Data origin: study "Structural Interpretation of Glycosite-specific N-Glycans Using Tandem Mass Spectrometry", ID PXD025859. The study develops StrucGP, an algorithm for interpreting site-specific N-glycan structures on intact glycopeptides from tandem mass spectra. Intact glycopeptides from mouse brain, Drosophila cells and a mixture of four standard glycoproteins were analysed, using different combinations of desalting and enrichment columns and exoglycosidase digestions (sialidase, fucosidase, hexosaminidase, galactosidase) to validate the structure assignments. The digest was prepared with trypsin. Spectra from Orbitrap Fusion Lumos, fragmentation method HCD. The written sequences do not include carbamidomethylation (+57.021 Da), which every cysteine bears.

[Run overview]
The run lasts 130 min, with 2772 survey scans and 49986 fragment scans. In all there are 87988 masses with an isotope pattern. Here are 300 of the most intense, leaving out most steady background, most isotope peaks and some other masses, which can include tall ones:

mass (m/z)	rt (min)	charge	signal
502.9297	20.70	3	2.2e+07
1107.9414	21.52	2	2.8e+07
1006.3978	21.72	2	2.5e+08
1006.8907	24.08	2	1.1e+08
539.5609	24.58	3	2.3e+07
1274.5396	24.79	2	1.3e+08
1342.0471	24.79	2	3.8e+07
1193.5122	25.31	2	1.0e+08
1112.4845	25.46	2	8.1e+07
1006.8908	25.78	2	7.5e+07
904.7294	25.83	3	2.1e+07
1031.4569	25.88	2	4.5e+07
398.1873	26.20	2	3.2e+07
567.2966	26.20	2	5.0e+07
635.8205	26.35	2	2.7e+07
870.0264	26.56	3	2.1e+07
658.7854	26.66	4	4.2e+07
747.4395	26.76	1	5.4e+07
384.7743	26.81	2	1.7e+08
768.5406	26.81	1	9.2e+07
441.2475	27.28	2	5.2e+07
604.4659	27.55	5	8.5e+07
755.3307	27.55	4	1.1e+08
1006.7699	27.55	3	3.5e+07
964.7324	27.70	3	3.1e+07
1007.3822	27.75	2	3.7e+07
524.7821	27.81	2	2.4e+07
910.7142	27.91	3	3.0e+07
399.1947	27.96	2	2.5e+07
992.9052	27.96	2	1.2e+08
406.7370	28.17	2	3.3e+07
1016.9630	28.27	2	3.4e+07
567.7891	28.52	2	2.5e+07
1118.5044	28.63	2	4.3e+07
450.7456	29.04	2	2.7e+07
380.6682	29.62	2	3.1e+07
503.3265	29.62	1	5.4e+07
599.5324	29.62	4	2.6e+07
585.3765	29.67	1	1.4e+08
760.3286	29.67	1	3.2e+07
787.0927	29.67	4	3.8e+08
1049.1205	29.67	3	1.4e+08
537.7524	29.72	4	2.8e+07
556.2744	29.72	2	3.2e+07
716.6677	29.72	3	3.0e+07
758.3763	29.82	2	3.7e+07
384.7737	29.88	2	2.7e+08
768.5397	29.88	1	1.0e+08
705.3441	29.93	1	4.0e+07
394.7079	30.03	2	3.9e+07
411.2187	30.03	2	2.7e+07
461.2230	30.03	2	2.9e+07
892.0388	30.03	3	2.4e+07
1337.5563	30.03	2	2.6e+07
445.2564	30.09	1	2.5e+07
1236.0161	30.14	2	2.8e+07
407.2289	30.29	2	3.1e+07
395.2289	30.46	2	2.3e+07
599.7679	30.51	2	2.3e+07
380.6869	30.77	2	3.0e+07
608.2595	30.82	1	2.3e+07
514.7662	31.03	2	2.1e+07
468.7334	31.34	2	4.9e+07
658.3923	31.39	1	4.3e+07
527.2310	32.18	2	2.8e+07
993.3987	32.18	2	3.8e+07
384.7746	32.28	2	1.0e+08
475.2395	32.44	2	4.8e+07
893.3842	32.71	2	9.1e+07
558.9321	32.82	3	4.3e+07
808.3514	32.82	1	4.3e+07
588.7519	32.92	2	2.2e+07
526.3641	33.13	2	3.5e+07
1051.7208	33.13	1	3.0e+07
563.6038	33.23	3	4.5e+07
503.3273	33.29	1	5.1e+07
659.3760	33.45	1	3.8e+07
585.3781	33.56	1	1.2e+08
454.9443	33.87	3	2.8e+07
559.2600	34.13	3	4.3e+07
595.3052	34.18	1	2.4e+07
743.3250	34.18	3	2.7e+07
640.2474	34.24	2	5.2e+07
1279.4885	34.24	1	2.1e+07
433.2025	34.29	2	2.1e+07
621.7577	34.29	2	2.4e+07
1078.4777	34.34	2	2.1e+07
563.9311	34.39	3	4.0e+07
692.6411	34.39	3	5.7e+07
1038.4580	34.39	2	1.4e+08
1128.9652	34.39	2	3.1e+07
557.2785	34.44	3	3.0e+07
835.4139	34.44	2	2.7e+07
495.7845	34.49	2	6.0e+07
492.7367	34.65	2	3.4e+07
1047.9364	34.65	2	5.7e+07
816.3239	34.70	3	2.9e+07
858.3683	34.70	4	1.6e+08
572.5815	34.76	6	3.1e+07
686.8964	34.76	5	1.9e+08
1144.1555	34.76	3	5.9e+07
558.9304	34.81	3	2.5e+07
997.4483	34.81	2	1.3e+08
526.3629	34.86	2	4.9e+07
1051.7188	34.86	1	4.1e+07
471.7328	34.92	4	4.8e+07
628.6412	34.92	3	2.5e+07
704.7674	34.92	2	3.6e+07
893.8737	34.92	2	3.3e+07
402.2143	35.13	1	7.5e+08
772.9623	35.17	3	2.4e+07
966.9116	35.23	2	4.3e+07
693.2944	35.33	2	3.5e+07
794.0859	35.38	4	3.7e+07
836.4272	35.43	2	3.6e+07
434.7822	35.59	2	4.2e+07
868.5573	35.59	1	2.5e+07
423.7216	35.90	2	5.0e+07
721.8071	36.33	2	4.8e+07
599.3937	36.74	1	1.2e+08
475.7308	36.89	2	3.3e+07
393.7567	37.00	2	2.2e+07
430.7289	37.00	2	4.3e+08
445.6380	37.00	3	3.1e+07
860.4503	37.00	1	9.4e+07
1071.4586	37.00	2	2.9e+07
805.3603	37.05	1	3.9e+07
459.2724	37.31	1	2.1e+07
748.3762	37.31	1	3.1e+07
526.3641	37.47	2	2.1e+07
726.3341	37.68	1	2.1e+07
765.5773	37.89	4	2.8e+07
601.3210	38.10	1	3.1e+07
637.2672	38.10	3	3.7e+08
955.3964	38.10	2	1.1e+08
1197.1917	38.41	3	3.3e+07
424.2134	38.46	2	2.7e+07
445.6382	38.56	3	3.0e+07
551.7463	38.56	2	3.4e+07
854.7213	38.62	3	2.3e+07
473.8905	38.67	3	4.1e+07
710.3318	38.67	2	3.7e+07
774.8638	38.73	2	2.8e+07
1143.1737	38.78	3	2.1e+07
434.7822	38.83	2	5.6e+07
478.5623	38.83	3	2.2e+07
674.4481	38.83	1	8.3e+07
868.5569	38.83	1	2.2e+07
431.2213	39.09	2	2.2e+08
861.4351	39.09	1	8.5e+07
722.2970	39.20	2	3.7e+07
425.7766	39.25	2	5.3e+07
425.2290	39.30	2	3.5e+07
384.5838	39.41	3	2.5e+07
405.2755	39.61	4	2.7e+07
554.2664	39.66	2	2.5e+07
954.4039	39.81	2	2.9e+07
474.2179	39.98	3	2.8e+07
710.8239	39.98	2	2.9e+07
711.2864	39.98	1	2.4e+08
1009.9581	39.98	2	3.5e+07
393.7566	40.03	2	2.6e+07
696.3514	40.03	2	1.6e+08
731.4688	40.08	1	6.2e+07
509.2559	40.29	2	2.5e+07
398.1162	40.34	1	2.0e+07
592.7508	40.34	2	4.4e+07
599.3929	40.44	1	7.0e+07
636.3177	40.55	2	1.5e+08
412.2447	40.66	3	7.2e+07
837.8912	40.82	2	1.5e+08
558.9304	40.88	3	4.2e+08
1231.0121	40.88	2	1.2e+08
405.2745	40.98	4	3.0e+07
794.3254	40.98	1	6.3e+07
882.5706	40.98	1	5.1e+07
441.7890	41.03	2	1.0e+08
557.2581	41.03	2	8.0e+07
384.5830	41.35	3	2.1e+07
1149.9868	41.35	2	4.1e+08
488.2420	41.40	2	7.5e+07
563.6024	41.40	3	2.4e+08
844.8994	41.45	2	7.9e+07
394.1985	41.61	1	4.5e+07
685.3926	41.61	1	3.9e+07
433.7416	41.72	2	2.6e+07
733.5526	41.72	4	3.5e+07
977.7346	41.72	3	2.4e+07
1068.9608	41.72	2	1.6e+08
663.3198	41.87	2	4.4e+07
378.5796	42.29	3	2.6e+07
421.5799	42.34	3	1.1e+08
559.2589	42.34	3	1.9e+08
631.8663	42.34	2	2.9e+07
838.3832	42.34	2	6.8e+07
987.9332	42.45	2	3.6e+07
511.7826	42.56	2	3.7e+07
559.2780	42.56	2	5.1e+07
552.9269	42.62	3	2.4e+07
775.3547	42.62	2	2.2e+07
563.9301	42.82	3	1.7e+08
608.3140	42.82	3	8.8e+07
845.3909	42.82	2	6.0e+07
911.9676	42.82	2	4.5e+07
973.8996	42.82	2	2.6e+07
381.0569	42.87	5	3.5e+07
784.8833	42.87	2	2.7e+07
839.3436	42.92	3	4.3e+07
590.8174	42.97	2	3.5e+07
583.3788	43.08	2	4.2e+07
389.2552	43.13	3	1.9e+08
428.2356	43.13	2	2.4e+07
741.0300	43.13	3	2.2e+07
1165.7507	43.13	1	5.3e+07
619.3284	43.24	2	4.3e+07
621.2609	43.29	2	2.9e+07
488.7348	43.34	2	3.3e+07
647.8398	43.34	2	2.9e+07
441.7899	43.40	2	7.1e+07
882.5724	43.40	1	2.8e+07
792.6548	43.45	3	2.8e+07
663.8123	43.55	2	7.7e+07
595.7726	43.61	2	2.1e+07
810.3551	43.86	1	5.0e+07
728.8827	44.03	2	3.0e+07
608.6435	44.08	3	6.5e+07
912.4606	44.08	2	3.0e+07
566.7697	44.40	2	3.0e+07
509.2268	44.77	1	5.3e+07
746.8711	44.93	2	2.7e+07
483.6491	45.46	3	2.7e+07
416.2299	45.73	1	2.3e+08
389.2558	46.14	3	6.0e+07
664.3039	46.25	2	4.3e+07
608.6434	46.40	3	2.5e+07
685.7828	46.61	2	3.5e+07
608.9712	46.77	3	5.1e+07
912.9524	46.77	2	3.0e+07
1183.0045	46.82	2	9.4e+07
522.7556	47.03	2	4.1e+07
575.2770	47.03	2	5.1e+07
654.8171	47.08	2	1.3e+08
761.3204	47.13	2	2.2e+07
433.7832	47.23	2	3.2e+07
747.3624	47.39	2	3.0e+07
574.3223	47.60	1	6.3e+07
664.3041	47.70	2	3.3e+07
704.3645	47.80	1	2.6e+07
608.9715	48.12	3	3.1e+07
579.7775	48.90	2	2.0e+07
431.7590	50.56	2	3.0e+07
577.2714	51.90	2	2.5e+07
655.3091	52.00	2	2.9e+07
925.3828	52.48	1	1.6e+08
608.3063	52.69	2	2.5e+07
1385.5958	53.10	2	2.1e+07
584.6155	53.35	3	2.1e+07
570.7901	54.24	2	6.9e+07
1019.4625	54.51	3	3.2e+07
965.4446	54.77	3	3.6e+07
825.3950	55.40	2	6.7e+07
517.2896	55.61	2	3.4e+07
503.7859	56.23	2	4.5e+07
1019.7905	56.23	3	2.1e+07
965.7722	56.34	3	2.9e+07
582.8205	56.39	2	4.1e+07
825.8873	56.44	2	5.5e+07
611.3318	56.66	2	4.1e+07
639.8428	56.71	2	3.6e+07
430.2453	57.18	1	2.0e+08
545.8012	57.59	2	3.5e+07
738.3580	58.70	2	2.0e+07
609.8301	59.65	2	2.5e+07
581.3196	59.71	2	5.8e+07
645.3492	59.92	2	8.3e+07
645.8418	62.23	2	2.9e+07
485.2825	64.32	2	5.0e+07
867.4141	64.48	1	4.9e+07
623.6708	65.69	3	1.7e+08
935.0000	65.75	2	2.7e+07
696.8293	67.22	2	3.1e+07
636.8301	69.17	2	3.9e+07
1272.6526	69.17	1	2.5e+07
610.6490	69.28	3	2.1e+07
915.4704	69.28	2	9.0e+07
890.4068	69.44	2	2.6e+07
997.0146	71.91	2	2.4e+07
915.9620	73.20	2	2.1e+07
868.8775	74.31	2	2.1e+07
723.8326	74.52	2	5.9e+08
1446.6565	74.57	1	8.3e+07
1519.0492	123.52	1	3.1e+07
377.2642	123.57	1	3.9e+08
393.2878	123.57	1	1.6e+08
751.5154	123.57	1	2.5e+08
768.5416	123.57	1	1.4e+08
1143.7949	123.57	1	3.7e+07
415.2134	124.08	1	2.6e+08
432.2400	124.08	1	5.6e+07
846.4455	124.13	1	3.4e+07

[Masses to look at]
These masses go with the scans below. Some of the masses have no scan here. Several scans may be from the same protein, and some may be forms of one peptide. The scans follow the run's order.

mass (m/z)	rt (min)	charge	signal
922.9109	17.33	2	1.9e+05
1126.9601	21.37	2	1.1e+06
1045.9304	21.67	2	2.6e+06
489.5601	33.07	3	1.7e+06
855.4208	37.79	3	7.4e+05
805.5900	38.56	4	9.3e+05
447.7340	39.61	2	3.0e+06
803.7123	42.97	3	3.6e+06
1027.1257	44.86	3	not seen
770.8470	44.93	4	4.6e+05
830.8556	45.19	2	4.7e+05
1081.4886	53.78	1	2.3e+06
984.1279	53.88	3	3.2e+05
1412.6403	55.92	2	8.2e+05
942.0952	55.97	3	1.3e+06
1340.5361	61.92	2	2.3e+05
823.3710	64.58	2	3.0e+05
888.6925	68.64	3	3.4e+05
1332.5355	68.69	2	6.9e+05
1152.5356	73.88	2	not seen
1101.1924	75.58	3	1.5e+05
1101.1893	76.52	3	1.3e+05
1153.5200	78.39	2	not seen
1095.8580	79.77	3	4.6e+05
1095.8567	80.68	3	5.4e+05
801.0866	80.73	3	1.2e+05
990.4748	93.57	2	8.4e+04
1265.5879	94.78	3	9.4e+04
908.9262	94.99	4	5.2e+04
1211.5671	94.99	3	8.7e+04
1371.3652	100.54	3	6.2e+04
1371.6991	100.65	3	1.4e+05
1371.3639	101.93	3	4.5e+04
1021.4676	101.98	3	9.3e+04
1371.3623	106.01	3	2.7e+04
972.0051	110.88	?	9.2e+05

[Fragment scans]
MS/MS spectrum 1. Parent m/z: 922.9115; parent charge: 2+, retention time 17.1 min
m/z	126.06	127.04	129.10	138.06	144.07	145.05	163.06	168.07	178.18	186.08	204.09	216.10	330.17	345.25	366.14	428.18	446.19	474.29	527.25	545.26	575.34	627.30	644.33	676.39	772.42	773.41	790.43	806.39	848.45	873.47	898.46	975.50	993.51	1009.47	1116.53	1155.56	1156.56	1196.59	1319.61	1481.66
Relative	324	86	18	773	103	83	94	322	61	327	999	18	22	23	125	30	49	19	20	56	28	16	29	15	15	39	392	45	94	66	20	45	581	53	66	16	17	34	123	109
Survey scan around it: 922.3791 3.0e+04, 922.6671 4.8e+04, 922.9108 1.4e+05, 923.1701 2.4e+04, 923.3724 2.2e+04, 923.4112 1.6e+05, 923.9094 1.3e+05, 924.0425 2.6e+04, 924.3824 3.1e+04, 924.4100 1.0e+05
Candidates:
- NTTEVVK, glycosylated (about 1054 Da of glycan, composition uncertain) 90%
Labelled peaks:
345.25: y3
474.29: y4
575.34: y5
676.39: y6
216.10: b2
446.19: b4
545.26: b5
644.33: b6
129.10: y1-H2O
428.18: b4-H2O
527.25: b5-H2O
627.30: b6-NH3
138.06: ox HexNAc fragment
144.07: ox HexNAc fragment
168.07: ox HexNAc-2H2O
186.08: ox HexNAc-H2O
204.09: ox HexNAc
366.14: ox HexHexNAc
790.43: Y0
993.51: Y1
1196.59: Y2
330.17: int(TEV)

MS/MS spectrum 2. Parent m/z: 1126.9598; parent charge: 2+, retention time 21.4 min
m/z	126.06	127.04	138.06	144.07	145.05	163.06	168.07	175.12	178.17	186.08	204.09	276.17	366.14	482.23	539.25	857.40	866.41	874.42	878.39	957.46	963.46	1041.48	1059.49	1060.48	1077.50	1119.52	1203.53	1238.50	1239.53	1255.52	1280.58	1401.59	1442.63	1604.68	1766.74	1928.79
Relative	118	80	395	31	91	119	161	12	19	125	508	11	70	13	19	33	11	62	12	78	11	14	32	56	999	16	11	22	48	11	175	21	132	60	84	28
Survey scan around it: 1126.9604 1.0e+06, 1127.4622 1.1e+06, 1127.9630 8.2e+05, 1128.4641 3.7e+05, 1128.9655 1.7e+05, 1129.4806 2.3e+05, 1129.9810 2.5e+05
Candidates:
- NPCNITR plus an N-glycan near 1378 Da; its composition is open 90%
Labelled peaks:
175.12: y1
276.17: y2
138.06: ox HexNAc fragment
144.07: ox HexNAc fragment
168.07: ox HexNAc-2H2O
186.08: ox HexNAc-H2O
204.09: ox HexNAc
366.14: ox HexHexNAc
539.25: Y1++
874.42: Y0
1077.50: Y1
1280.58: Y2
1442.63: Y3
1604.68: Y4
1766.74: Y5

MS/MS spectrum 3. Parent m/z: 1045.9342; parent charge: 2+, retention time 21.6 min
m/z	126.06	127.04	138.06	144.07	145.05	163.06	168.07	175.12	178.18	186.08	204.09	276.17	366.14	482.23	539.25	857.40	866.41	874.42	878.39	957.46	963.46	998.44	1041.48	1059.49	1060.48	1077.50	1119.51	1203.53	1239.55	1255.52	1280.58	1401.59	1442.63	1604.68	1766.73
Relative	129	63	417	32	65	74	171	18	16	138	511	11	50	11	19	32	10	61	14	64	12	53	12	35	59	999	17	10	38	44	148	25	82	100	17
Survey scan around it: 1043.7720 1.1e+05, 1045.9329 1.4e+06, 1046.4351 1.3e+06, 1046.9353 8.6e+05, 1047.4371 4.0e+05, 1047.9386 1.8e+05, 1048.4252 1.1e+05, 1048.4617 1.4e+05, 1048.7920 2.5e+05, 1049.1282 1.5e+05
Candidates:
- NPCNITR, glycosylated (about 1216 Da of glycan, composition uncertain) 90%
Labelled peaks:
175.12: y1
276.17: y2
138.06: ox HexNAc fragment
144.07: ox HexNAc fragment
168.07: ox HexNAc-2H2O
186.08: ox HexNAc-H2O
204.09: ox HexNAc
366.14: ox HexHexNAc
539.25: Y1++
874.42: Y0
1077.50: Y1
1280.58: Y2
1442.63: Y3
1604.68: Y4
1766.73: Y5

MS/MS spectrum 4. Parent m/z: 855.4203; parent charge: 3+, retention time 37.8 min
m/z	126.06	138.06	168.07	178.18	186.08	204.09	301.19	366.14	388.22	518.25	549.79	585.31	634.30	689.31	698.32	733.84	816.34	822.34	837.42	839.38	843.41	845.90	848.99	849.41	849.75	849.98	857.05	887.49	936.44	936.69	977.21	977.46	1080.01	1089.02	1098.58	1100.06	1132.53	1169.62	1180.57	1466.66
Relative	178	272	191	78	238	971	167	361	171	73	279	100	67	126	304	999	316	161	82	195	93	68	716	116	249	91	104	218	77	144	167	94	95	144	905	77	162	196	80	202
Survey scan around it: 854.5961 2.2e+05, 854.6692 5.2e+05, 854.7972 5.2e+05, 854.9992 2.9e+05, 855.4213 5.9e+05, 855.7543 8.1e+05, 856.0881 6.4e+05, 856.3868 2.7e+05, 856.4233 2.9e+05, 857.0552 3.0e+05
Candidates:
- REHANIDAQSGSQ(deam)APNPSTTISPGK 45%
- REHANIDAQ(deam)SGSQAPNPSTTISPGK 20%
- REHAN(deam)IDAQSGSQAPNPSTTISPGK 10%
- other 25%
Labelled peaks for the leading candidate:
301.19: y3
388.22: y4
887.49: y9
1098.58: y11
549.79: y11++
1169.62: y12
585.31: y12++
518.25: b9++
698.32: b13++
1466.66: b14
733.84: b14++
839.38: b16++
1089.02: b21++
1132.53: b22++
689.31: b13-H2O++
1080.01: b21-H2O++
849.41: parent-H2O+++
849.75: parent-NH3+++

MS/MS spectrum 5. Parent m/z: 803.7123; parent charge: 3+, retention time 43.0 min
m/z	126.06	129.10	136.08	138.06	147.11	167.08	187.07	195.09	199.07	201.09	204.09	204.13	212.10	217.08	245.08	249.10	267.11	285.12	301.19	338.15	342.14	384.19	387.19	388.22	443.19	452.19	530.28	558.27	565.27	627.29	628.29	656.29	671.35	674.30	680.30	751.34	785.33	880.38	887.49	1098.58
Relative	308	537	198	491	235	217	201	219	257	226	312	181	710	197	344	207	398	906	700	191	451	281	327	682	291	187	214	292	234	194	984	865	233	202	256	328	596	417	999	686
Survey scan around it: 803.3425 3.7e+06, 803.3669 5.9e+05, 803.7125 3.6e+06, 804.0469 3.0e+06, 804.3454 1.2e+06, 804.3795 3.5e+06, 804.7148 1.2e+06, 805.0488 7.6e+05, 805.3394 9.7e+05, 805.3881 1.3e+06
Candidates:
- EHANIDAQ(deam)SGSQ(deam)APNPSTTISPGK 90%
- EHANIDAQ(deam)SGSQAPNPSTTISPGK isolated at M+1 10%
Labelled peaks for the leading candidate:
147.11: y1
204.13: y2
301.19: y3
388.22: y4
887.49: y9
1098.58: y11
267.11: b2
338.15: b3
452.19: b4
565.27: b5
680.30: b6
751.34: b7
880.38: b8
129.10: y1-H2O
249.10: b2-H2O
187.07: int(DA)
199.07: int(Q(deam)S-H2O)
201.09: int(AQ(deam))
212.10: int(PN)
217.08: int(Q(deam)S)
387.19: int(PSTT)

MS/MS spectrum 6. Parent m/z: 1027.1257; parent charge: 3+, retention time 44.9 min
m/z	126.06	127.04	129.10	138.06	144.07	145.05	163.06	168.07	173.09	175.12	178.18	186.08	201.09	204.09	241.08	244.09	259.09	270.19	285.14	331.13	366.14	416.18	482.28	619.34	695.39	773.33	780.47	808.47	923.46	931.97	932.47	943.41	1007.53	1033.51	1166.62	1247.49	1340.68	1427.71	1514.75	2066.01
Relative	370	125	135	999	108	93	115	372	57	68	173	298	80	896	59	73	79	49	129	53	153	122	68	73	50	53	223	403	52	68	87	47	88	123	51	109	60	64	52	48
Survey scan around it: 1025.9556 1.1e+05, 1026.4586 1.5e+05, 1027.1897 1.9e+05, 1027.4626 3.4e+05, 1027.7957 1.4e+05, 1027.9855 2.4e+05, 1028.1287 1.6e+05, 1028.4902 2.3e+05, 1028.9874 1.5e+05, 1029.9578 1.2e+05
Candidates:
- FHMVQN(HexNAc2Hex5)VSMAVHHIGR 90%
Labelled peaks:
175.12: y1
482.28: y4
619.34: y5
1007.53: y9
285.14: b2
416.18: b3
138.06: ox HexNAc fragment
144.07: ox HexNAc fragment
168.07: ox HexNAc-2H2O
186.08: ox HexNAc-H2O
204.09: ox HexNAc
366.14: ox HexHexNAc
931.97: Y0++
1033.51: Y1++
2066.01: Y1
932.47: Y0++ 13C

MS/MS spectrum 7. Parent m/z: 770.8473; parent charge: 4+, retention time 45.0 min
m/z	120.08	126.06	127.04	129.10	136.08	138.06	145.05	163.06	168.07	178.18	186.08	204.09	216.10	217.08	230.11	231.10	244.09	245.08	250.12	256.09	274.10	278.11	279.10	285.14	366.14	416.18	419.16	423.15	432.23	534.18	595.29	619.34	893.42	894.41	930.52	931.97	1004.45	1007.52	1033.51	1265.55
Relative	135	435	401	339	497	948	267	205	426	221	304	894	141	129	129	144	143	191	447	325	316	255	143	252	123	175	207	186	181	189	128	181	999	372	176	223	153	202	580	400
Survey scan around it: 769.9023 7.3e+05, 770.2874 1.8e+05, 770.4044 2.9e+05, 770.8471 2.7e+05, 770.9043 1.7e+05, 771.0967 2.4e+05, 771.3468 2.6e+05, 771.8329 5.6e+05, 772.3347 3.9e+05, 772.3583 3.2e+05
Candidates:
- FHMVQN(HexNAc2Hex5)VSMAVHHIGR isolated at M+1 90%
Labelled peaks:
619.34: y5
1007.52: y9
285.14: b2
416.18: b3
138.06: ox HexNAc fragment
168.07: ox HexNAc-2H2O
186.08: ox HexNAc-H2O
204.09: ox HexNAc
366.14: ox HexHexNAc
931.97: Y0++
1033.51: Y1++
120.08: imm. F

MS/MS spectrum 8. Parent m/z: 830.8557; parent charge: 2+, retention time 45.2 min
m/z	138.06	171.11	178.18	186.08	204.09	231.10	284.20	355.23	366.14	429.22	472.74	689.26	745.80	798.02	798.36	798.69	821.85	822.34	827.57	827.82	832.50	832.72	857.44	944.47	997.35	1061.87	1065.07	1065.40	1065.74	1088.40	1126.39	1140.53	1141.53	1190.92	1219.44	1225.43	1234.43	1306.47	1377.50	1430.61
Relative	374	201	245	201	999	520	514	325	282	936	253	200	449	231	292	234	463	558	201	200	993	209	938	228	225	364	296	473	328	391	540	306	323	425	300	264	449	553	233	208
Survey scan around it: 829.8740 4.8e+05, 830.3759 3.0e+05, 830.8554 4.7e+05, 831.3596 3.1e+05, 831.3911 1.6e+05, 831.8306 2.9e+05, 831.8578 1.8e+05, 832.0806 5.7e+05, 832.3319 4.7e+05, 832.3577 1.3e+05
Candidates:
- AVLASMDNENM(ox)HTPD 90%
Labelled peaks:
231.10: y2
1088.40: y9
1219.44: y10
1306.47: y11
1377.50: y12
689.26: y12++
745.80: y13++
171.11: b2
284.20: b3
355.23: b4
1430.61: b13
821.85: parent-H2O++
822.34: parent-NH3++

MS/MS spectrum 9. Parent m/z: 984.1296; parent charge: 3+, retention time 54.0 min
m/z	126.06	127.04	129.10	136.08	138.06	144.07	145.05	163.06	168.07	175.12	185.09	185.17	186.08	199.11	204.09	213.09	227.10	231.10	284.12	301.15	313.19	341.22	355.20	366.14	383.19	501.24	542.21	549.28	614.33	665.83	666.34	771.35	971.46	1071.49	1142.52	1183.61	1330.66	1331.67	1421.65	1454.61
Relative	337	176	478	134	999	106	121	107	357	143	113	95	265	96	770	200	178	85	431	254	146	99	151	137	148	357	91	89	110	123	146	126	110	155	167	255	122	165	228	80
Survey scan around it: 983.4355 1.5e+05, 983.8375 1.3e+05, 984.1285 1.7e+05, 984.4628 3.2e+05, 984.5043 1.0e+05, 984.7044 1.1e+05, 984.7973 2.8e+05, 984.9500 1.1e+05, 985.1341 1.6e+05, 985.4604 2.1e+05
Candidates: unidentified

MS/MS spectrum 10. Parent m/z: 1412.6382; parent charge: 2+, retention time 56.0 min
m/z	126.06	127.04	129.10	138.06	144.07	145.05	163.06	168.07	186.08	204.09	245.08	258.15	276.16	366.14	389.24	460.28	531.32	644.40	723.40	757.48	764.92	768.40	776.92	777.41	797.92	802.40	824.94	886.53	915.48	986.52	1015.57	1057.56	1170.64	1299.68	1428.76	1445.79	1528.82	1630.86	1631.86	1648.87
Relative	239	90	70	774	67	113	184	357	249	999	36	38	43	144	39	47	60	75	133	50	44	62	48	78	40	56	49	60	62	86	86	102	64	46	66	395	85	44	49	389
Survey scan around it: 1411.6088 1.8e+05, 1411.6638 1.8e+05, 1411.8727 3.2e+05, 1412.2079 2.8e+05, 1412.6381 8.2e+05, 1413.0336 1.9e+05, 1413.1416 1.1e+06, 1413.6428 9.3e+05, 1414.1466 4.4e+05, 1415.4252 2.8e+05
Candidates:
- N(HexNAc2Hex6)STKEEILAALEK 90%
Labelled peaks:
276.16: y2
389.24: y3
460.28: y4
531.32: y5
644.40: y6
757.48: y7
886.53: y8
1015.57: y9
802.40: b7
915.48: b8
986.52: b9
1057.56: b10
1170.64: b11
1299.68: b12
129.10: y1-H2O
258.15: y2-H2O
138.06: ox HexNAc fragment
144.07: ox HexNAc fragment
168.07: ox HexNAc-2H2O
186.08: ox HexNAc-H2O
204.09: ox HexNAc
366.14: ox HexHexNAc
723.40: Y0++
824.94: Y1++
1445.79: Y0
1648.87: Y1

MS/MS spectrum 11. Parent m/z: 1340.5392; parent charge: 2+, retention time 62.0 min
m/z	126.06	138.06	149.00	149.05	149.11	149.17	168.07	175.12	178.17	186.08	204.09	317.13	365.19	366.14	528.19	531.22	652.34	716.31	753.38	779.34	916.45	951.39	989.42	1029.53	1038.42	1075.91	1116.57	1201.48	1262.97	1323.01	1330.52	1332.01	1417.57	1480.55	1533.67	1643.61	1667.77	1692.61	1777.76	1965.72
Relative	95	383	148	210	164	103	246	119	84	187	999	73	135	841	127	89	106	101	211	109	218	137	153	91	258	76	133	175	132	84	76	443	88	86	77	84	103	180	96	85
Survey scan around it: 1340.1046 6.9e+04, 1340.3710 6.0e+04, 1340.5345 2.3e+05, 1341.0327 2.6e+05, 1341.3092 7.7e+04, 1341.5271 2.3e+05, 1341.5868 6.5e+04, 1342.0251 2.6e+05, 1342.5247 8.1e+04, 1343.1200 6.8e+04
Candidates:
- EEEEEEEDEDDDASLYTSSLAM(ox)K 90%
Labelled peaks:
365.19: y3
652.34: y6
753.38: y7
916.45: y8
1029.53: y9
1116.57: y10
1332.01: parent-NH3++

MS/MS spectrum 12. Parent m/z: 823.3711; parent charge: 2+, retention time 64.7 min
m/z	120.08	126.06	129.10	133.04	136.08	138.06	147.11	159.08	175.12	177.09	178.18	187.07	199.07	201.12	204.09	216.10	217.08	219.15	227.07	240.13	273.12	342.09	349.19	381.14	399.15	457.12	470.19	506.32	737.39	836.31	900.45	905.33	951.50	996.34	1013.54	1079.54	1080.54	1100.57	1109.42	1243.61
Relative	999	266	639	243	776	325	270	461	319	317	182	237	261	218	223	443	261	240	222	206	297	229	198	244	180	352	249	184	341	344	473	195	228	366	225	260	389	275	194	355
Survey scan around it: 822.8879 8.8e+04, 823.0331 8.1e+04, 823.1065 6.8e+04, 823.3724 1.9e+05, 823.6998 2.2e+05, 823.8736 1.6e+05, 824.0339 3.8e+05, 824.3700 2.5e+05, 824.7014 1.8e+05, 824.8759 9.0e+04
Candidates:
- EDDDASLYTSSLAMK 90%
Labelled peaks:
147.11: y1
349.19: y3
737.39: y7
900.45: y8
1013.54: y9
1100.57: y10
129.10: y1-H2O
227.07: b2-H2O
342.09: b3-H2O
457.12: b4-H2O
217.08: a2
136.08: imm. Y

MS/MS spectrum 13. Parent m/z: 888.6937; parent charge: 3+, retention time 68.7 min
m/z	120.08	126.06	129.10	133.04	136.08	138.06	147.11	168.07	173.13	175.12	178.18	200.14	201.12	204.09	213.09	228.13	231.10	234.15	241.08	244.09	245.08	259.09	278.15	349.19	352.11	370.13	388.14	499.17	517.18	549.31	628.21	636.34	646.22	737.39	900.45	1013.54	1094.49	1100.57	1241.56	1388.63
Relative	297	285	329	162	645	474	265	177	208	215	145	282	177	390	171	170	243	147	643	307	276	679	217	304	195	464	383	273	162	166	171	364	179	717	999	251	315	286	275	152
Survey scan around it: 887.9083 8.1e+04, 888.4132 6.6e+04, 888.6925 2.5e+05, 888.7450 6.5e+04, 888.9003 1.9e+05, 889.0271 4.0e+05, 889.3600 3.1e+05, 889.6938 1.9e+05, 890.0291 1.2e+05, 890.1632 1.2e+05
Against scan 11, this peptide measures about 16.00 Da lighter. Moved by the same mass: that scan's y3 to 349.19, y6 to 636.34, y7 to 737.39, y8 to 900.45, y9 to 1013.54.
Candidates:
- EEEEEEEDEDDDASLYTSSLAMK 99%
Labelled peaks:
147.11: y1
278.15: y2
349.19: y3
549.31: y5
636.34: y6
737.39: y7
900.45: y8
1013.54: y9
1100.57: y10
259.09: b2
388.14: b3
517.18: b4
646.22: b5
129.10: y1-H2O
241.08: b2-H2O
370.13: b3-H2O
499.17: b4-H2O
628.21: b5-H2O
231.10: a2
173.13: int(SL-CO)
201.12: int(SL)
245.08: int(ED)
136.08: imm. Y

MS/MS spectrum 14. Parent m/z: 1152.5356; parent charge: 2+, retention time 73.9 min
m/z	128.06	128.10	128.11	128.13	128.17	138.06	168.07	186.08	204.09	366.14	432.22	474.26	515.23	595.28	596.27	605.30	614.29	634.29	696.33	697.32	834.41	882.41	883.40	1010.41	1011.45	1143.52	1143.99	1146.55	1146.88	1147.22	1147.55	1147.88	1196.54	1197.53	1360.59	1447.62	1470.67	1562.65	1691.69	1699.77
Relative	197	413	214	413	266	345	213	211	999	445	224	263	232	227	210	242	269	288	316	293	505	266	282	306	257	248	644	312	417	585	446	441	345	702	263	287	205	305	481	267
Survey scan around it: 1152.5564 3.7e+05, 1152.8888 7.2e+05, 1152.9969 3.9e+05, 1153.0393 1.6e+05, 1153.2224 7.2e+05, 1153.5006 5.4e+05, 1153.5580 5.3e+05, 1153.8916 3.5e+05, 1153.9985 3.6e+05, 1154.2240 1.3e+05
Candidates:
- YEQAIQCYTEAISLCPTEK 90%
Labelled peaks:
474.26: y4
634.29: y5
834.41: y7
1699.77: y14
605.30: b5
1470.67: b12
1143.52: parent-H2O++

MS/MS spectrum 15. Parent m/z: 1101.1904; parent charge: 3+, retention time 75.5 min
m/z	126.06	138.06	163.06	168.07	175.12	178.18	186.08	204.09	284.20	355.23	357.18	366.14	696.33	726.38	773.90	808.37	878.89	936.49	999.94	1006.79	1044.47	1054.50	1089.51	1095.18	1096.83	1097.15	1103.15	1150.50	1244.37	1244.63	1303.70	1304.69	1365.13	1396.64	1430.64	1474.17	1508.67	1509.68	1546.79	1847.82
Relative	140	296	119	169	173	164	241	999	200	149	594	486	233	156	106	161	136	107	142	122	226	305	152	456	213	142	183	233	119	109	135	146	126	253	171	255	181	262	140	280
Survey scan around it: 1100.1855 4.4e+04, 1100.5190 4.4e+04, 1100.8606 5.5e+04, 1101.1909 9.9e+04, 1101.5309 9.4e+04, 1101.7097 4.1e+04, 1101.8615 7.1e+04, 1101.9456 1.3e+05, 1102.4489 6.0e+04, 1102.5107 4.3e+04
Candidates:
- AVLASMDNENM(ox)HTPDIGGQ(deam)GTTSQ(deam)AIQDIIR 25%
- AVLASMDNENM(ox)HTPDIGGQ(deam)GTTSQAIQ(deam)DIIR 20%
- other 55%
Labelled peaks for the leading candidate:
175.12: y1
1303.70: y12
1546.79: y15
773.90: y15++
936.49: y18++
1365.13: y25++
1430.64: y26++
1474.17: y27++
1509.68: y28++
1006.79: y28+++
284.20: b3
355.23: b4
999.94: b19++
1095.18: parent-H2O+++
357.18: int(IQD)
1304.69: y12 13C

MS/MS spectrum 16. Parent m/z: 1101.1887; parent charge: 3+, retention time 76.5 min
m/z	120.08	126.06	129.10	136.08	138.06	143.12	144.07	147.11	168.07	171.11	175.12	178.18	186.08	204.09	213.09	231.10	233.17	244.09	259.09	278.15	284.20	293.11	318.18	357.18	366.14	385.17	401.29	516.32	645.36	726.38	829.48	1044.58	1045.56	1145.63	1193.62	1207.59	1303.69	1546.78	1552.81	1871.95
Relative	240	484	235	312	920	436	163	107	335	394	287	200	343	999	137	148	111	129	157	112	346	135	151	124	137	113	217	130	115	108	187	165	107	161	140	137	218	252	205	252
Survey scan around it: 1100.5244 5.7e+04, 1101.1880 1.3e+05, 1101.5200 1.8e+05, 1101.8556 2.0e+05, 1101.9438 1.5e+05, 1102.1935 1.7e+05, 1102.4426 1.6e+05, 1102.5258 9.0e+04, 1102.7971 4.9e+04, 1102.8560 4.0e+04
Relative to scan 8, this peptide measures about 1640.85 Da heavier. Shared peaks include scan 8's b2 and b3. Moved by the same mass: scan 8's y2 to 1871.95 (y18 here).
Candidates:
- AVLASM(ox)DNENMHTPDIGGQ(deam)GTTSQAIQ(deam)DIIR 50%
- AVLASMDNENM(ox)HTPDIGGQ(deam)GTTSQAIQ(deam)DIIR 35%
- other 15%
Labelled peaks for the leading candidate:
175.12: y1
401.29: y3
516.32: y4
645.36: y5
829.48: y7
1044.58: y9
1145.63: y10
1303.69: y12
1546.78: y15
1871.95: y18
171.11: b2
284.20: b3
143.12: a2
244.09: int(GGQ(deam))
357.18: int(IGGQ(deam))

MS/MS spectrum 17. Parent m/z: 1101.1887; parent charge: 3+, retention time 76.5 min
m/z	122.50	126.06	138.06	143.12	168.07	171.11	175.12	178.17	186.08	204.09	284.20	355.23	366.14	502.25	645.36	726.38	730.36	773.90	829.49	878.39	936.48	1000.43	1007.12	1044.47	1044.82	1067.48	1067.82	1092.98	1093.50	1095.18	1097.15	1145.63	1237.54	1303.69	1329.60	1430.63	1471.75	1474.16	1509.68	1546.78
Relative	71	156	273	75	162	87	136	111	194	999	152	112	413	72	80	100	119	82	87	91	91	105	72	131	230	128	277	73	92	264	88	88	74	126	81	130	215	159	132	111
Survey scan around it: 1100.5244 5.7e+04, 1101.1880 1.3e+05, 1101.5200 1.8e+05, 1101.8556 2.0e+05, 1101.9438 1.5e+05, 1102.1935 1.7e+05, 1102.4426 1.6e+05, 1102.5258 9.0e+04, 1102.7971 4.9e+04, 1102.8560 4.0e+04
Against scan 8, the neutral mass is about 1640.85 Da heavier. The peaks in common include that scan's b2, b3 and b4. Shifted by that mass, divided by the ion's charge: that scan's y12++ to 1509.68 (y28++ here).
Candidates:
- AVLASMDNENM(ox)HTPDIGGQ(deam)GTTSQAIQ(deam)DIIR 90%
Labelled peaks:
175.12: y1
645.36: y5
829.49: y7
1145.63: y10
1303.69: y12
1546.78: y15
773.90: y15++
1474.16: y27++
1509.68: y28++
171.11: b2
284.20: b3
355.23: b4
878.39: b16++
1471.75: y14-H2O
143.12: a2
1095.18: parent-H2O+++

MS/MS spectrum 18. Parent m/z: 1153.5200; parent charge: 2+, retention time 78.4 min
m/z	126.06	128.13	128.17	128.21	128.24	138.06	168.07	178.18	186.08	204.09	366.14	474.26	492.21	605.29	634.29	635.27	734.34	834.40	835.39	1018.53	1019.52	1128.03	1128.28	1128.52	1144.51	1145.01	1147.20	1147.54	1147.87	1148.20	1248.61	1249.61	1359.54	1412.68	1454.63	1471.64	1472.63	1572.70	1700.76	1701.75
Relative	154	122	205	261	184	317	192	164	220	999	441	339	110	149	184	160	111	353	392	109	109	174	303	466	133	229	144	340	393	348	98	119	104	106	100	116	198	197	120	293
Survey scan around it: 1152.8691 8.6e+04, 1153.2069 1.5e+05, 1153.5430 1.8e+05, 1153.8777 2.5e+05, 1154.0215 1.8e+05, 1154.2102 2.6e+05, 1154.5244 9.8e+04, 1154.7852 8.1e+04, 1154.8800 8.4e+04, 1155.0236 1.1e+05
Candidates: unknown

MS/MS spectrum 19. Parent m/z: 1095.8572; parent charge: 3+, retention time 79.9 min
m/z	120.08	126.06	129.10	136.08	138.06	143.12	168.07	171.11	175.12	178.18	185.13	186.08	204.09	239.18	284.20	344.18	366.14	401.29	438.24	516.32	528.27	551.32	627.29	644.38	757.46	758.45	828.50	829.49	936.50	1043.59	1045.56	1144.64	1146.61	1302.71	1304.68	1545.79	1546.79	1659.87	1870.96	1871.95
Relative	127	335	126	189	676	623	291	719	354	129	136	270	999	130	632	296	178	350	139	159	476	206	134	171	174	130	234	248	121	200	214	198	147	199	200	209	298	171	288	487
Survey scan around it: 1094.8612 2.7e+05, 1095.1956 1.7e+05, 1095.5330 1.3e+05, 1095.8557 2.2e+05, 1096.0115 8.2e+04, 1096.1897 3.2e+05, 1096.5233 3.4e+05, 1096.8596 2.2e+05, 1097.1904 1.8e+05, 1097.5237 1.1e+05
Relative to scan 17, the neutral mass is about 15.99 Da lighter. The peaks in common include that scan's b2, b3, y1, y7 and y15.
Candidates:
- AVLASMDNENMHTPDIGGQGTTSQ(deam)AIQ(deam)DIIR 75%
- AVLASMDNEN(deam)MHTPDIGGQ(deam)GTTSQAIQDIIR 5%
- AVLASMDN(deam)ENMHTPDIGGQ(deam)GTTSQAIQDIIR 5%
Labelled peaks for the leading candidate:
175.12: y1
401.29: y3
516.32: y4
758.45: y6
829.49: y7
1045.56: y9
1146.61: y10
1304.68: y12
1546.79: y15
1659.87: y16
1871.95: y18
171.11: b2
284.20: b3
143.12: a2
185.13: int(LA)

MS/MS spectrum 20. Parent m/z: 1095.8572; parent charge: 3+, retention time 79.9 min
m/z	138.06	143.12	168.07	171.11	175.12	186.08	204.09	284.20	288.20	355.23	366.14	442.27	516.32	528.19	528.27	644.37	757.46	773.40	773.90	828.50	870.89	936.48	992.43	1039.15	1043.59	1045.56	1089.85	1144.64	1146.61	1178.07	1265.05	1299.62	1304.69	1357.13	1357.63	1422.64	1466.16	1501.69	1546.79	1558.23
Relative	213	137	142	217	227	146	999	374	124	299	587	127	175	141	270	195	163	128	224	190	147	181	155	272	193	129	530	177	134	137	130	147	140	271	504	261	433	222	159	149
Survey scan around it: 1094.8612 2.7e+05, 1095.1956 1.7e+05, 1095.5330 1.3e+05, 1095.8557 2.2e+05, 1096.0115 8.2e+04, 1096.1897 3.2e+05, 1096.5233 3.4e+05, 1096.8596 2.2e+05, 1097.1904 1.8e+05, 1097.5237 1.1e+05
Against scan 17, the neutral mass is about 15.99 Da lighter. The peaks in common include scan 17's b2, b3, b4 and y1. Moved by the same mass, divided by the ion's charge: that scan's y27++ to 1466.16, y28++ to 1501.69.
Candidates:
- AVLASMDNEN(deam)MHTPDIGGQ(deam)GTTSQAIQDIIR 60%
- AVLASMDN(deam)ENMHTPDIGGQ(deam)GTTSQAIQDIIR 5%
- other 35%
Labelled peaks for the leading candidate:
175.12: y1
288.20: y2
516.32: y4
644.37: y5
757.46: y6
828.50: y7
1043.59: y9
1144.64: y10
773.40: y15++
1178.07: y22++
1299.62: y24++
1357.13: y25++
1422.64: y26++
1466.16: y27++
1501.69: y28++
1558.23: y29++
1039.15: y29+++
171.11: b2
284.20: b3
355.23: b4
442.27: b5
870.89: b16++
992.43: b19++
1265.05: b25++
143.12: a2
1089.85: parent-H2O+++
773.90: y15++ 13C
1357.63: y25++ 13C

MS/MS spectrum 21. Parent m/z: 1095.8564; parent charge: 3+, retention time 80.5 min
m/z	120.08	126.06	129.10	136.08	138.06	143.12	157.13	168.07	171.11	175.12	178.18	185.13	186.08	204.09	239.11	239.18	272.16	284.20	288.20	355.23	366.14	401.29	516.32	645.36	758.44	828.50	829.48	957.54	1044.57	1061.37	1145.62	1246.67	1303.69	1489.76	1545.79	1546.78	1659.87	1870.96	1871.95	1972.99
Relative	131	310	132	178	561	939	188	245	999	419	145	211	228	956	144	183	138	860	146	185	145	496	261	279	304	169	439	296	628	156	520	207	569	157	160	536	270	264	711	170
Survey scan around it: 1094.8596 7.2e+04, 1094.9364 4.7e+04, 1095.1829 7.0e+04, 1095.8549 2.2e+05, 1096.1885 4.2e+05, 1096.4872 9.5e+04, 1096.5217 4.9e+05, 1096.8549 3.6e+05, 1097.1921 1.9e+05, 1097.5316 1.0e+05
Relative to scan 17, the neutral mass is about 16.00 Da lighter. Recurring here: scan 17's b3, b4, y1, y5, y7, y10, y12 and y15.
Candidates:
- AVLASMDNENMHTPDIGGQ(deam)GTTSQAIQ(deam)DIIR 95%
Labelled peaks:
175.12: y1
288.20: y2
401.29: y3
516.32: y4
645.36: y5
758.44: y6
829.48: y7
957.54: y8
1044.57: y9
1145.62: y10
1246.67: y11
1303.69: y12
1489.76: y14
1546.78: y15
1659.87: y16
1871.95: y18
1972.99: y19
171.11: b2
284.20: b3
355.23: b4
143.12: a2
157.13: int(LA-CO)
185.13: int(LA)
239.11: int(HT)
272.16: int(LAS)

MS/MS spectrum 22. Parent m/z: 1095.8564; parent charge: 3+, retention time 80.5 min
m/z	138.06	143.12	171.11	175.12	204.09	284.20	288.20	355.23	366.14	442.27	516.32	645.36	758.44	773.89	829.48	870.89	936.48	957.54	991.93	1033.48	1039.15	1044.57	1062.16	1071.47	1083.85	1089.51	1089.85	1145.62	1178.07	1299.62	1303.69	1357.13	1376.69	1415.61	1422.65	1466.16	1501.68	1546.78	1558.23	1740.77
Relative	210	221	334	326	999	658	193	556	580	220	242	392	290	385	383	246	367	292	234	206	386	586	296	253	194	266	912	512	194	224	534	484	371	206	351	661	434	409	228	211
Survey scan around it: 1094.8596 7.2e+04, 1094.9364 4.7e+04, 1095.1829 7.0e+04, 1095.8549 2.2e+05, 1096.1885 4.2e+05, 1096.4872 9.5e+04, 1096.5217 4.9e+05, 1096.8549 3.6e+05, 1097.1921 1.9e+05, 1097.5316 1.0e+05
Same precursor as scan 21 and at about the same time. Recurring here: scan 21's y5, y6, y7, y8, y9, y10, y12 and y15.
Candidates:
- AVLASMDNENMHTPDIGGQ(deam)GTTSQAIQ(deam)DIIR 90%
Labelled peaks:
175.12: y1
288.20: y2
516.32: y4
645.36: y5
758.44: y6
829.48: y7
957.54: y8
1044.57: y9
1145.62: y10
1303.69: y12
1546.78: y15
773.89: y15++
936.48: y18++
1178.07: y22++
1299.62: y24++
1357.13: y25++
1422.65: y26++
1466.16: y27++
1501.68: y28++
1558.23: y29++
1039.15: y29+++
171.11: b2
284.20: b3
355.23: b4
442.27: b5
991.93: b19++
143.12: a2
1089.85: parent-H2O+++

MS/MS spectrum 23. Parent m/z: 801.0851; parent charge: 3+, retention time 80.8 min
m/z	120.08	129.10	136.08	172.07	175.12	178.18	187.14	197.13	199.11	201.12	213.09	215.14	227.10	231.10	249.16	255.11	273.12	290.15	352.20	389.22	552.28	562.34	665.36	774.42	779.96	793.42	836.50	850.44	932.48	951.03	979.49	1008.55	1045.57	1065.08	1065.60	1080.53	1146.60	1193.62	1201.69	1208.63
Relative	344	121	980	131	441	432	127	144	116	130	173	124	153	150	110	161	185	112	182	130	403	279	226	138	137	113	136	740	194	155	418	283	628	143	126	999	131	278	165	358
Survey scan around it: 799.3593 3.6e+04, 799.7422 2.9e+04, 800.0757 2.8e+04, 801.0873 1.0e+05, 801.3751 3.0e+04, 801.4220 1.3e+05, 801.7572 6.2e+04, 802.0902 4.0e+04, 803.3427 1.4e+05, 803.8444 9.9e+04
Candidates:
- ITHPIPDLTGYITEGQIYVDR 99%
Labelled peaks:
175.12: y1
290.15: y2
389.22: y3
552.28: y4
665.36: y5
793.42: y6
850.44: y7
979.49: y8
1080.53: y9
1193.62: y10
215.14: b2
352.20: b3
562.34: b5
774.42: b7
1045.57: b10
1208.63: b11
273.12: y2-NH3
197.13: b2-H2O
187.14: a2
213.09: int(PD)
231.10: int(TE)
136.08: imm. Y

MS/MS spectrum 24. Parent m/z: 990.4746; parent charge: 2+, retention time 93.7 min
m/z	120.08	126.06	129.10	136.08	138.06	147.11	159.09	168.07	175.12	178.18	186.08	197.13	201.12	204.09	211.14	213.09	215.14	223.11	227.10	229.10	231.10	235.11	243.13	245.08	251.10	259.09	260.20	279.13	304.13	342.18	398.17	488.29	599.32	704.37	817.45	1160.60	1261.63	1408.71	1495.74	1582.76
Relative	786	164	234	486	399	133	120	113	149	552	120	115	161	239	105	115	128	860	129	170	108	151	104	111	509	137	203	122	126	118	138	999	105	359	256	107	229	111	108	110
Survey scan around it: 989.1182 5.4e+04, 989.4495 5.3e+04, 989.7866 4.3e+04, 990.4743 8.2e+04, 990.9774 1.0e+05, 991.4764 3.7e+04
Candidates:
- SYFSSFTDDIISQ(deam)PMLK 95%
Labelled peaks:
147.11: y1
260.20: y2
488.29: y4
704.37: y6
817.45: y7
1160.60: y10
1261.63: y11
1408.71: y12
1495.74: y13
1582.76: y14
251.10: b2
398.17: b3
129.10: y1-H2O
223.11: a2
201.12: int(IS)
227.10: int(Q(deam)P)
229.10: int(PM)
235.11: int(FS)
342.18: int(PML)
120.08: imm. F
136.08: imm. Y

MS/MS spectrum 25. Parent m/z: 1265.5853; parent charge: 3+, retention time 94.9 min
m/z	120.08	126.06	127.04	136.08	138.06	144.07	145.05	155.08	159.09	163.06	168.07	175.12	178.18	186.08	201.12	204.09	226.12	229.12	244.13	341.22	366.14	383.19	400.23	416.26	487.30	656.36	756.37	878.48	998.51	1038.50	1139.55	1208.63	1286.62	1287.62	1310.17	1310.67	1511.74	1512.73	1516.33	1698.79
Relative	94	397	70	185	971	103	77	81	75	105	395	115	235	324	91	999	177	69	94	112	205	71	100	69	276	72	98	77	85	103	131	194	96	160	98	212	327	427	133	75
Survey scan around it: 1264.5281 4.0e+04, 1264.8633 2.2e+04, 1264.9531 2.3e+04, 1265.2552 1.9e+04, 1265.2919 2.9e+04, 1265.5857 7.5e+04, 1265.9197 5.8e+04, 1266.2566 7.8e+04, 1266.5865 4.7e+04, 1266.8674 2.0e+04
Candidates: unknown

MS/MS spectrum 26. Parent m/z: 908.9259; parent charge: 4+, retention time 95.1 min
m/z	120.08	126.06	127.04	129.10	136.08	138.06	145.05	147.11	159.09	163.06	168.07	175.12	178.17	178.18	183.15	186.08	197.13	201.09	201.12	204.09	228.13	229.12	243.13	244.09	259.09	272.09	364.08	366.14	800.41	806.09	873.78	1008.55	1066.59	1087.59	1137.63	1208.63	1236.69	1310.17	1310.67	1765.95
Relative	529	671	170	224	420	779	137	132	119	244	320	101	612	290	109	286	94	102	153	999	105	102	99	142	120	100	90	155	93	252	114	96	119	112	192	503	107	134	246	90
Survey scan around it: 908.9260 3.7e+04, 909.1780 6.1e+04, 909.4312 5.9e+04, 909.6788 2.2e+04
Candidates:
- N(HexNAc2Hex5)ESAHISDAVGVVAQAVHELLEK 90%
Labelled peaks:
147.11: y1
1066.59: y9
1137.63: y10
1236.69: y11
244.09: b2
129.10: y1-H2O
138.06: ox HexNAc fragment
168.07: ox HexNAc-2H2O
186.08: ox HexNAc-H2O
204.09: ox HexNAc
366.14: ox HexHexNAc
806.09: Y0+++
873.78: Y1+++
1208.63: Y0++
1310.17: Y1++
201.12: int(IS)
228.13: int(AVG)
243.13: int(EL)
1310.67: Y1++ 13C

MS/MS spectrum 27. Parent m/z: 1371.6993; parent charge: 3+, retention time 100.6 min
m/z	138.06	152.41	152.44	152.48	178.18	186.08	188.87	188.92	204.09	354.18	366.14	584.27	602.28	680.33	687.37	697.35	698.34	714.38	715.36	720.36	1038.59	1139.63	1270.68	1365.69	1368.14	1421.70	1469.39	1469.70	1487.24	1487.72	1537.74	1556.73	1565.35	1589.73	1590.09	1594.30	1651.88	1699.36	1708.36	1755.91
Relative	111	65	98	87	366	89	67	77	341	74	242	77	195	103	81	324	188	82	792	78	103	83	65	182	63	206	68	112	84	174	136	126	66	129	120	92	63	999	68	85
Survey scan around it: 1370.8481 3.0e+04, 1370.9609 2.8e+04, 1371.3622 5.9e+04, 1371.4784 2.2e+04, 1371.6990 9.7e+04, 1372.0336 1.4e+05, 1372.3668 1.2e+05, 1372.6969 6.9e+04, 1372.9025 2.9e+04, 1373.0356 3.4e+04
Candidates:
- NGSITQ(deam)IPILTMPNDDITHPIPDLTGYITEGQIYVDR isolated at M+1 60%
- other 40%
Labelled peaks:
1421.70: y25++
1487.24: y26++
1537.74: y27++
1594.30: y28++
1699.36: y30++
1755.91: y31++
602.28: b6
715.36: b7
1038.59: b10
1139.63: b11
1270.68: b12
354.18: b4-H2O
584.27: b6-H2O
697.35: b7-H2O
698.34: b7-NH3
687.37: a7
1365.69: parent-NH3+++

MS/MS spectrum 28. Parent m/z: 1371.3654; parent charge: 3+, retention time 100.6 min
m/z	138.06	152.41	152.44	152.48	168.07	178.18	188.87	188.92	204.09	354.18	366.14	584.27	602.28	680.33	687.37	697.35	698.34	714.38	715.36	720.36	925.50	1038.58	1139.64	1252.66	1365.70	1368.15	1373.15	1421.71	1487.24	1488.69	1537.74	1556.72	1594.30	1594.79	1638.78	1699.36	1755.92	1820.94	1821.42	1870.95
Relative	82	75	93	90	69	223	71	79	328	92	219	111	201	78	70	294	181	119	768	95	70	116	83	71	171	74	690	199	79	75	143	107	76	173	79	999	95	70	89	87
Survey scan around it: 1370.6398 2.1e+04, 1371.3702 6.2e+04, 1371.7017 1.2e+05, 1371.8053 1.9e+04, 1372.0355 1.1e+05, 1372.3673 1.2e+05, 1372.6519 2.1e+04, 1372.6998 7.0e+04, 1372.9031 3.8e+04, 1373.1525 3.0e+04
Candidates:
- NGSITQ(deam)IPILTMPNDDITHPIPDLTGYITEGQIYVDR 50%
- N(deam)GSITQIPILTMPNDDITHPIPDLTGYITEGQIYVDR 5%
- other 45%
Labelled peaks for the leading candidate:
1373.15: y24++
1421.71: y25++
1487.24: y26++
1537.74: y27++
1594.30: y28++
1699.36: y30++
1755.92: y31++
1870.95: y33++
602.28: b6
715.36: b7
925.50: b9
1038.58: b10
1139.64: b11
354.18: b4-H2O
584.27: b6-H2O
697.35: b7-H2O
698.34: b7-NH3
1252.66: b12-H2O
687.37: a7
1365.70: parent-NH3+++

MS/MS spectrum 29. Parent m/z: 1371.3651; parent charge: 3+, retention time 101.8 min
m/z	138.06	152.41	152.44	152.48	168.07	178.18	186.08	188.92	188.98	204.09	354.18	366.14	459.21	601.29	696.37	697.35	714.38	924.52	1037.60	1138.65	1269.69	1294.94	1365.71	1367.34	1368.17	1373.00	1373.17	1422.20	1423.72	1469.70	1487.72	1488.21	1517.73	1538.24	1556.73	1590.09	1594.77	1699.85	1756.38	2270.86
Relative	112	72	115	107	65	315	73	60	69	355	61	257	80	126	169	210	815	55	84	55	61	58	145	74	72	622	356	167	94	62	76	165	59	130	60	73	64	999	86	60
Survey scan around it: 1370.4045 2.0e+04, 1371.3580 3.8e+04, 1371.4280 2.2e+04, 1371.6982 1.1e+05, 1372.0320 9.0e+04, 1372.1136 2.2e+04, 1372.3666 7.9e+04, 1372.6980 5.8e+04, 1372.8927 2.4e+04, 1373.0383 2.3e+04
Candidates:
- NGSITQIPILTMPNDDITHPIPDLTGYITEGQIYVDR(cit) 30%
- NGSITQIPILTMPNDDITHPIPDLTGYITEGQ(deam)IYVDR 15%
- NGSITQIPILTMPN(deam)DDITHPIPDLTGYITEGQIYVDR 5%
- other 50%
Labelled peaks for the leading candidate:
1422.20: y25++
1487.72: y26++
1538.24: y27++
1594.77: y28++
1699.85: y30++
1756.38: y31++
601.29: b6
714.38: b7
924.52: b9
1037.60: b10
1138.65: b11
1269.69: b12
354.18: b4-H2O
696.37: b7-H2O
697.35: b7-NH3
1365.71: parent-NH3+++
1488.21: y26++ 13C

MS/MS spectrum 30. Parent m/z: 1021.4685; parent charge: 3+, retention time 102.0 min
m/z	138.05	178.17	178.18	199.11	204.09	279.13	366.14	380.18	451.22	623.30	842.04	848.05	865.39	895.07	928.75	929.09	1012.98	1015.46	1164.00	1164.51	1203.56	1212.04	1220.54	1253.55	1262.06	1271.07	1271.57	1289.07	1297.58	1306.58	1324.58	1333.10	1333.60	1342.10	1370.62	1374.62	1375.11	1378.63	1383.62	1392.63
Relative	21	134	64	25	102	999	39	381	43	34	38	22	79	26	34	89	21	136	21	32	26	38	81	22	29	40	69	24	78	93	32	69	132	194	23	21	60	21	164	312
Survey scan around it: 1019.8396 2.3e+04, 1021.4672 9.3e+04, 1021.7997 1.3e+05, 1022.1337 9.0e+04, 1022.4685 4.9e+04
Candidates:
- METYCNSGSTDTSSVINAVTHALTAATPY 60%
- other 40%
Labelled peaks:
279.13: y2
380.18: y3
451.22: y4
623.30: y6
1164.00: b22++
1220.54: b23++
1271.07: b24++
1306.58: b25++
1342.10: b26++
1392.63: b27++
1212.04: b23-NH3++
1262.06: b24-H2O++
1297.58: b25-H2O++
1333.10: b26-H2O++
1333.60: b26-NH3++
1383.62: b27-H2O++
1015.46: parent-H2O+++
199.11: int(TP)
1164.51: b22++ 13C
1271.57: b24++ 13C

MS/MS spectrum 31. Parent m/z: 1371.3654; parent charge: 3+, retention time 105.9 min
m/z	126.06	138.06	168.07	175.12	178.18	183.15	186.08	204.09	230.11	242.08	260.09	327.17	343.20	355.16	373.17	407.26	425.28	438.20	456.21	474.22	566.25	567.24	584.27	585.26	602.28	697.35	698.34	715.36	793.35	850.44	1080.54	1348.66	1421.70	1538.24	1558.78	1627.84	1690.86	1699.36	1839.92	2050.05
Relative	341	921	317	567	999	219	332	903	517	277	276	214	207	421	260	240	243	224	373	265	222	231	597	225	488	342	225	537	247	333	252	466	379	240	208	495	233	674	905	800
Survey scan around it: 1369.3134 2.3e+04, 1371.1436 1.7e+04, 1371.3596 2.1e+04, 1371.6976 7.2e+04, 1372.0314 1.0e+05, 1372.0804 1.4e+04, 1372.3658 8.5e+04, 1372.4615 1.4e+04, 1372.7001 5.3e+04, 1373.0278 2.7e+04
Compared with scan 23, the neutral mass is about 1710.84 Da heavier. Recurring here: scan 23's y1, y7 and y9.
Candidates:
- N(deam)GSITQIPILTMPNDDITHPIPDLTGYITEGQIYVDR 90%
Labelled peaks:
175.12: y1
850.44: y7
1080.54: y9
1627.84: y14
1839.92: y16
2050.05: y18
1421.70: y25++
1699.36: y30++
260.09: b3
373.17: b4
474.22: b5
602.28: b6
715.36: b7
1690.86: y30-NH3++
242.08: b3-H2O
355.16: b4-H2O
456.21: b5-H2O
584.27: b6-H2O
585.26: b6-NH3
697.35: b7-H2O
1558.78: b29-NH3++
230.11: int(TQ)
343.20: int(ITQ)
425.28: int(PILT)

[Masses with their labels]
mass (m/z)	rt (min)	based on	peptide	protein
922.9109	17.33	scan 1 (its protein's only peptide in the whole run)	NTTEVVK carrying about 1054 Da of N-glycan of unsettled composition	Gabrg2 (rests on one peptide)
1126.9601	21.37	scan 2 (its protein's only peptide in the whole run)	NPCNITR with an N-glycan of about 1378 Da, composition not settled	Cd38 (rests on one peptide)
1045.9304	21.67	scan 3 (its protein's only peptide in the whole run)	NPCNITR, glycosylated (about 1216 Da of glycan, composition uncertain)	Cd38 (rests on one peptide)
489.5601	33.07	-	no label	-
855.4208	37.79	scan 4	REHANIDAQSGSQ(deam)APNPSTTISPGK (only a guess)	Sirt2, if the peptide is right
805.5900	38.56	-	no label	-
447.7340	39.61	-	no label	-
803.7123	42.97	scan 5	EHANIDAQ(deam)SGSQ(deam)APNPSTTISPGK	Sirt2
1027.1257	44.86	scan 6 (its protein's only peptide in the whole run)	FHMVQN(HexNAc2Hex5)VSMAVHHIGR	Plxnd1 (rests on one peptide)
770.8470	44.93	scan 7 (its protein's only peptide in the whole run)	FHMVQN(HexNAc2Hex5)VSMAVHHIGR isolated at M+1	Plxnd1 (rests on one peptide)
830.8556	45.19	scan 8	AVLASMDNENM(ox)HTPD	Idh3g
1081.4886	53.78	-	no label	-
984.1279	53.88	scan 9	no label	-
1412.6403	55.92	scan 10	N(HexNAc2Hex6)STKEEILAALEK	Psap
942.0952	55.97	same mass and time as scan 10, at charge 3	N(HexNAc2Hex6)STKEEILAALEK	Psap
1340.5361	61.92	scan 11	EEEEEEEDEDDDASLYTSSLAM(ox)K	Phactr1
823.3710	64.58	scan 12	EDDDASLYTSSLAMK	Phactr1
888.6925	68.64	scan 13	EEEEEEEDEDDDASLYTSSLAMK	Phactr1
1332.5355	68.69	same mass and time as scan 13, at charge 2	EEEEEEEDEDDDASLYTSSLAMK	Phactr1
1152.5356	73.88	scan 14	YEQAIQCYTEAISLCPTEK	Tomm70
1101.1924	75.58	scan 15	AVLASMDNENM(ox)HTPDIGGQ(deam)GTTSQ(deam)AIQDIIR (only a guess)	Idh3g, if the peptide is right
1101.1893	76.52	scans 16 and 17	AVLASMDNENM(ox)HTPDIGGQ(deam)GTTSQAIQ(deam)DIIR	Idh3g
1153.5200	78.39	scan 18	no label	-
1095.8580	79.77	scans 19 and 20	AVLASMDNENMHTPDIGGQGTTSQ(deam)AIQ(deam)DIIR (site uncertain)	Idh3g
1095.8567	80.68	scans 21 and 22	AVLASMDNENMHTPDIGGQ(deam)GTTSQAIQ(deam)DIIR	Idh3g
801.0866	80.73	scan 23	ITHPIPDLTGYITEGQIYVDR	Atp6v1b2 (or a close relative)
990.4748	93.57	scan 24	SYFSSFTDDIISQ(deam)PMLK	Tomm70
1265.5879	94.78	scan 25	no label	-
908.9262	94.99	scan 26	N(HexNAc2Hex5)ESAHISDAVGVVAQAVHELLEK	Grin1
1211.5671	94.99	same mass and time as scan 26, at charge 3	N(HexNAc2Hex5)ESAHISDAVGVVAQAVHELLEK	Grin1
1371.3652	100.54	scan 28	NGSITQ(deam)IPILTMPNDDITHPIPDLTGYITEGQIYVDR (uncertain)	Atp6v1b2 (or a close relative), if the peptide is right
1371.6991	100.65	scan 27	NGSITQ(deam)IPILTMPNDDITHPIPDLTGYITEGQIYVDR isolated at M+1 (uncertain)	Atp6v1b2 (or a close relative), if the peptide is right
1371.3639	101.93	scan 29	NGSITQIPILTMPNDDITHPIPDLTGYITEGQIYVDR(cit) (only a guess)	Atp6v1b2 (or a close relative), if the peptide is right
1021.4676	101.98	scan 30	METYCNSGSTDTSSVINAVTHALTAATPY (uncertain)	Bdh1, if the peptide is right
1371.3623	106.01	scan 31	N(deam)GSITQIPILTMPNDDITHPIPDLTGYITEGQIYVDR	Atp6v1b2 (or a close relative)
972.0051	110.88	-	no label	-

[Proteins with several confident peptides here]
- Scans 8, 16, 17, 19, 21 and 22: 2 peptides of Isocitrate dehydrogenase [NAD] subunit gamma 1, mitochondrial (Idh3g, P70404). These scans cover residues 351-381 of its 393 residues. Scans 15 and 20 may belong here too.
- Scans 11, 12 and 13: 2 peptides of Phosphatase and actin regulator 1 (Phactr1, Q2M3X8). These scans cover residues 395-417 of its 580 residues.
- Scans 14 and 24: 2 peptides of Mitochondrial import receptor subunit TOM70 (Tomm70, Q9CZW5). These scans cover residues 133-151 and 262-278 of its 611 residues.
- Scans 23 and 31: 2 peptides of V-type proton ATPase subunit B, brain isoform (Atp6v1b2, P62814). These scans cover residues 345-381 of its 511 residues. Each could also come from a close relative. Scans 27, 28 and 29 may belong here too.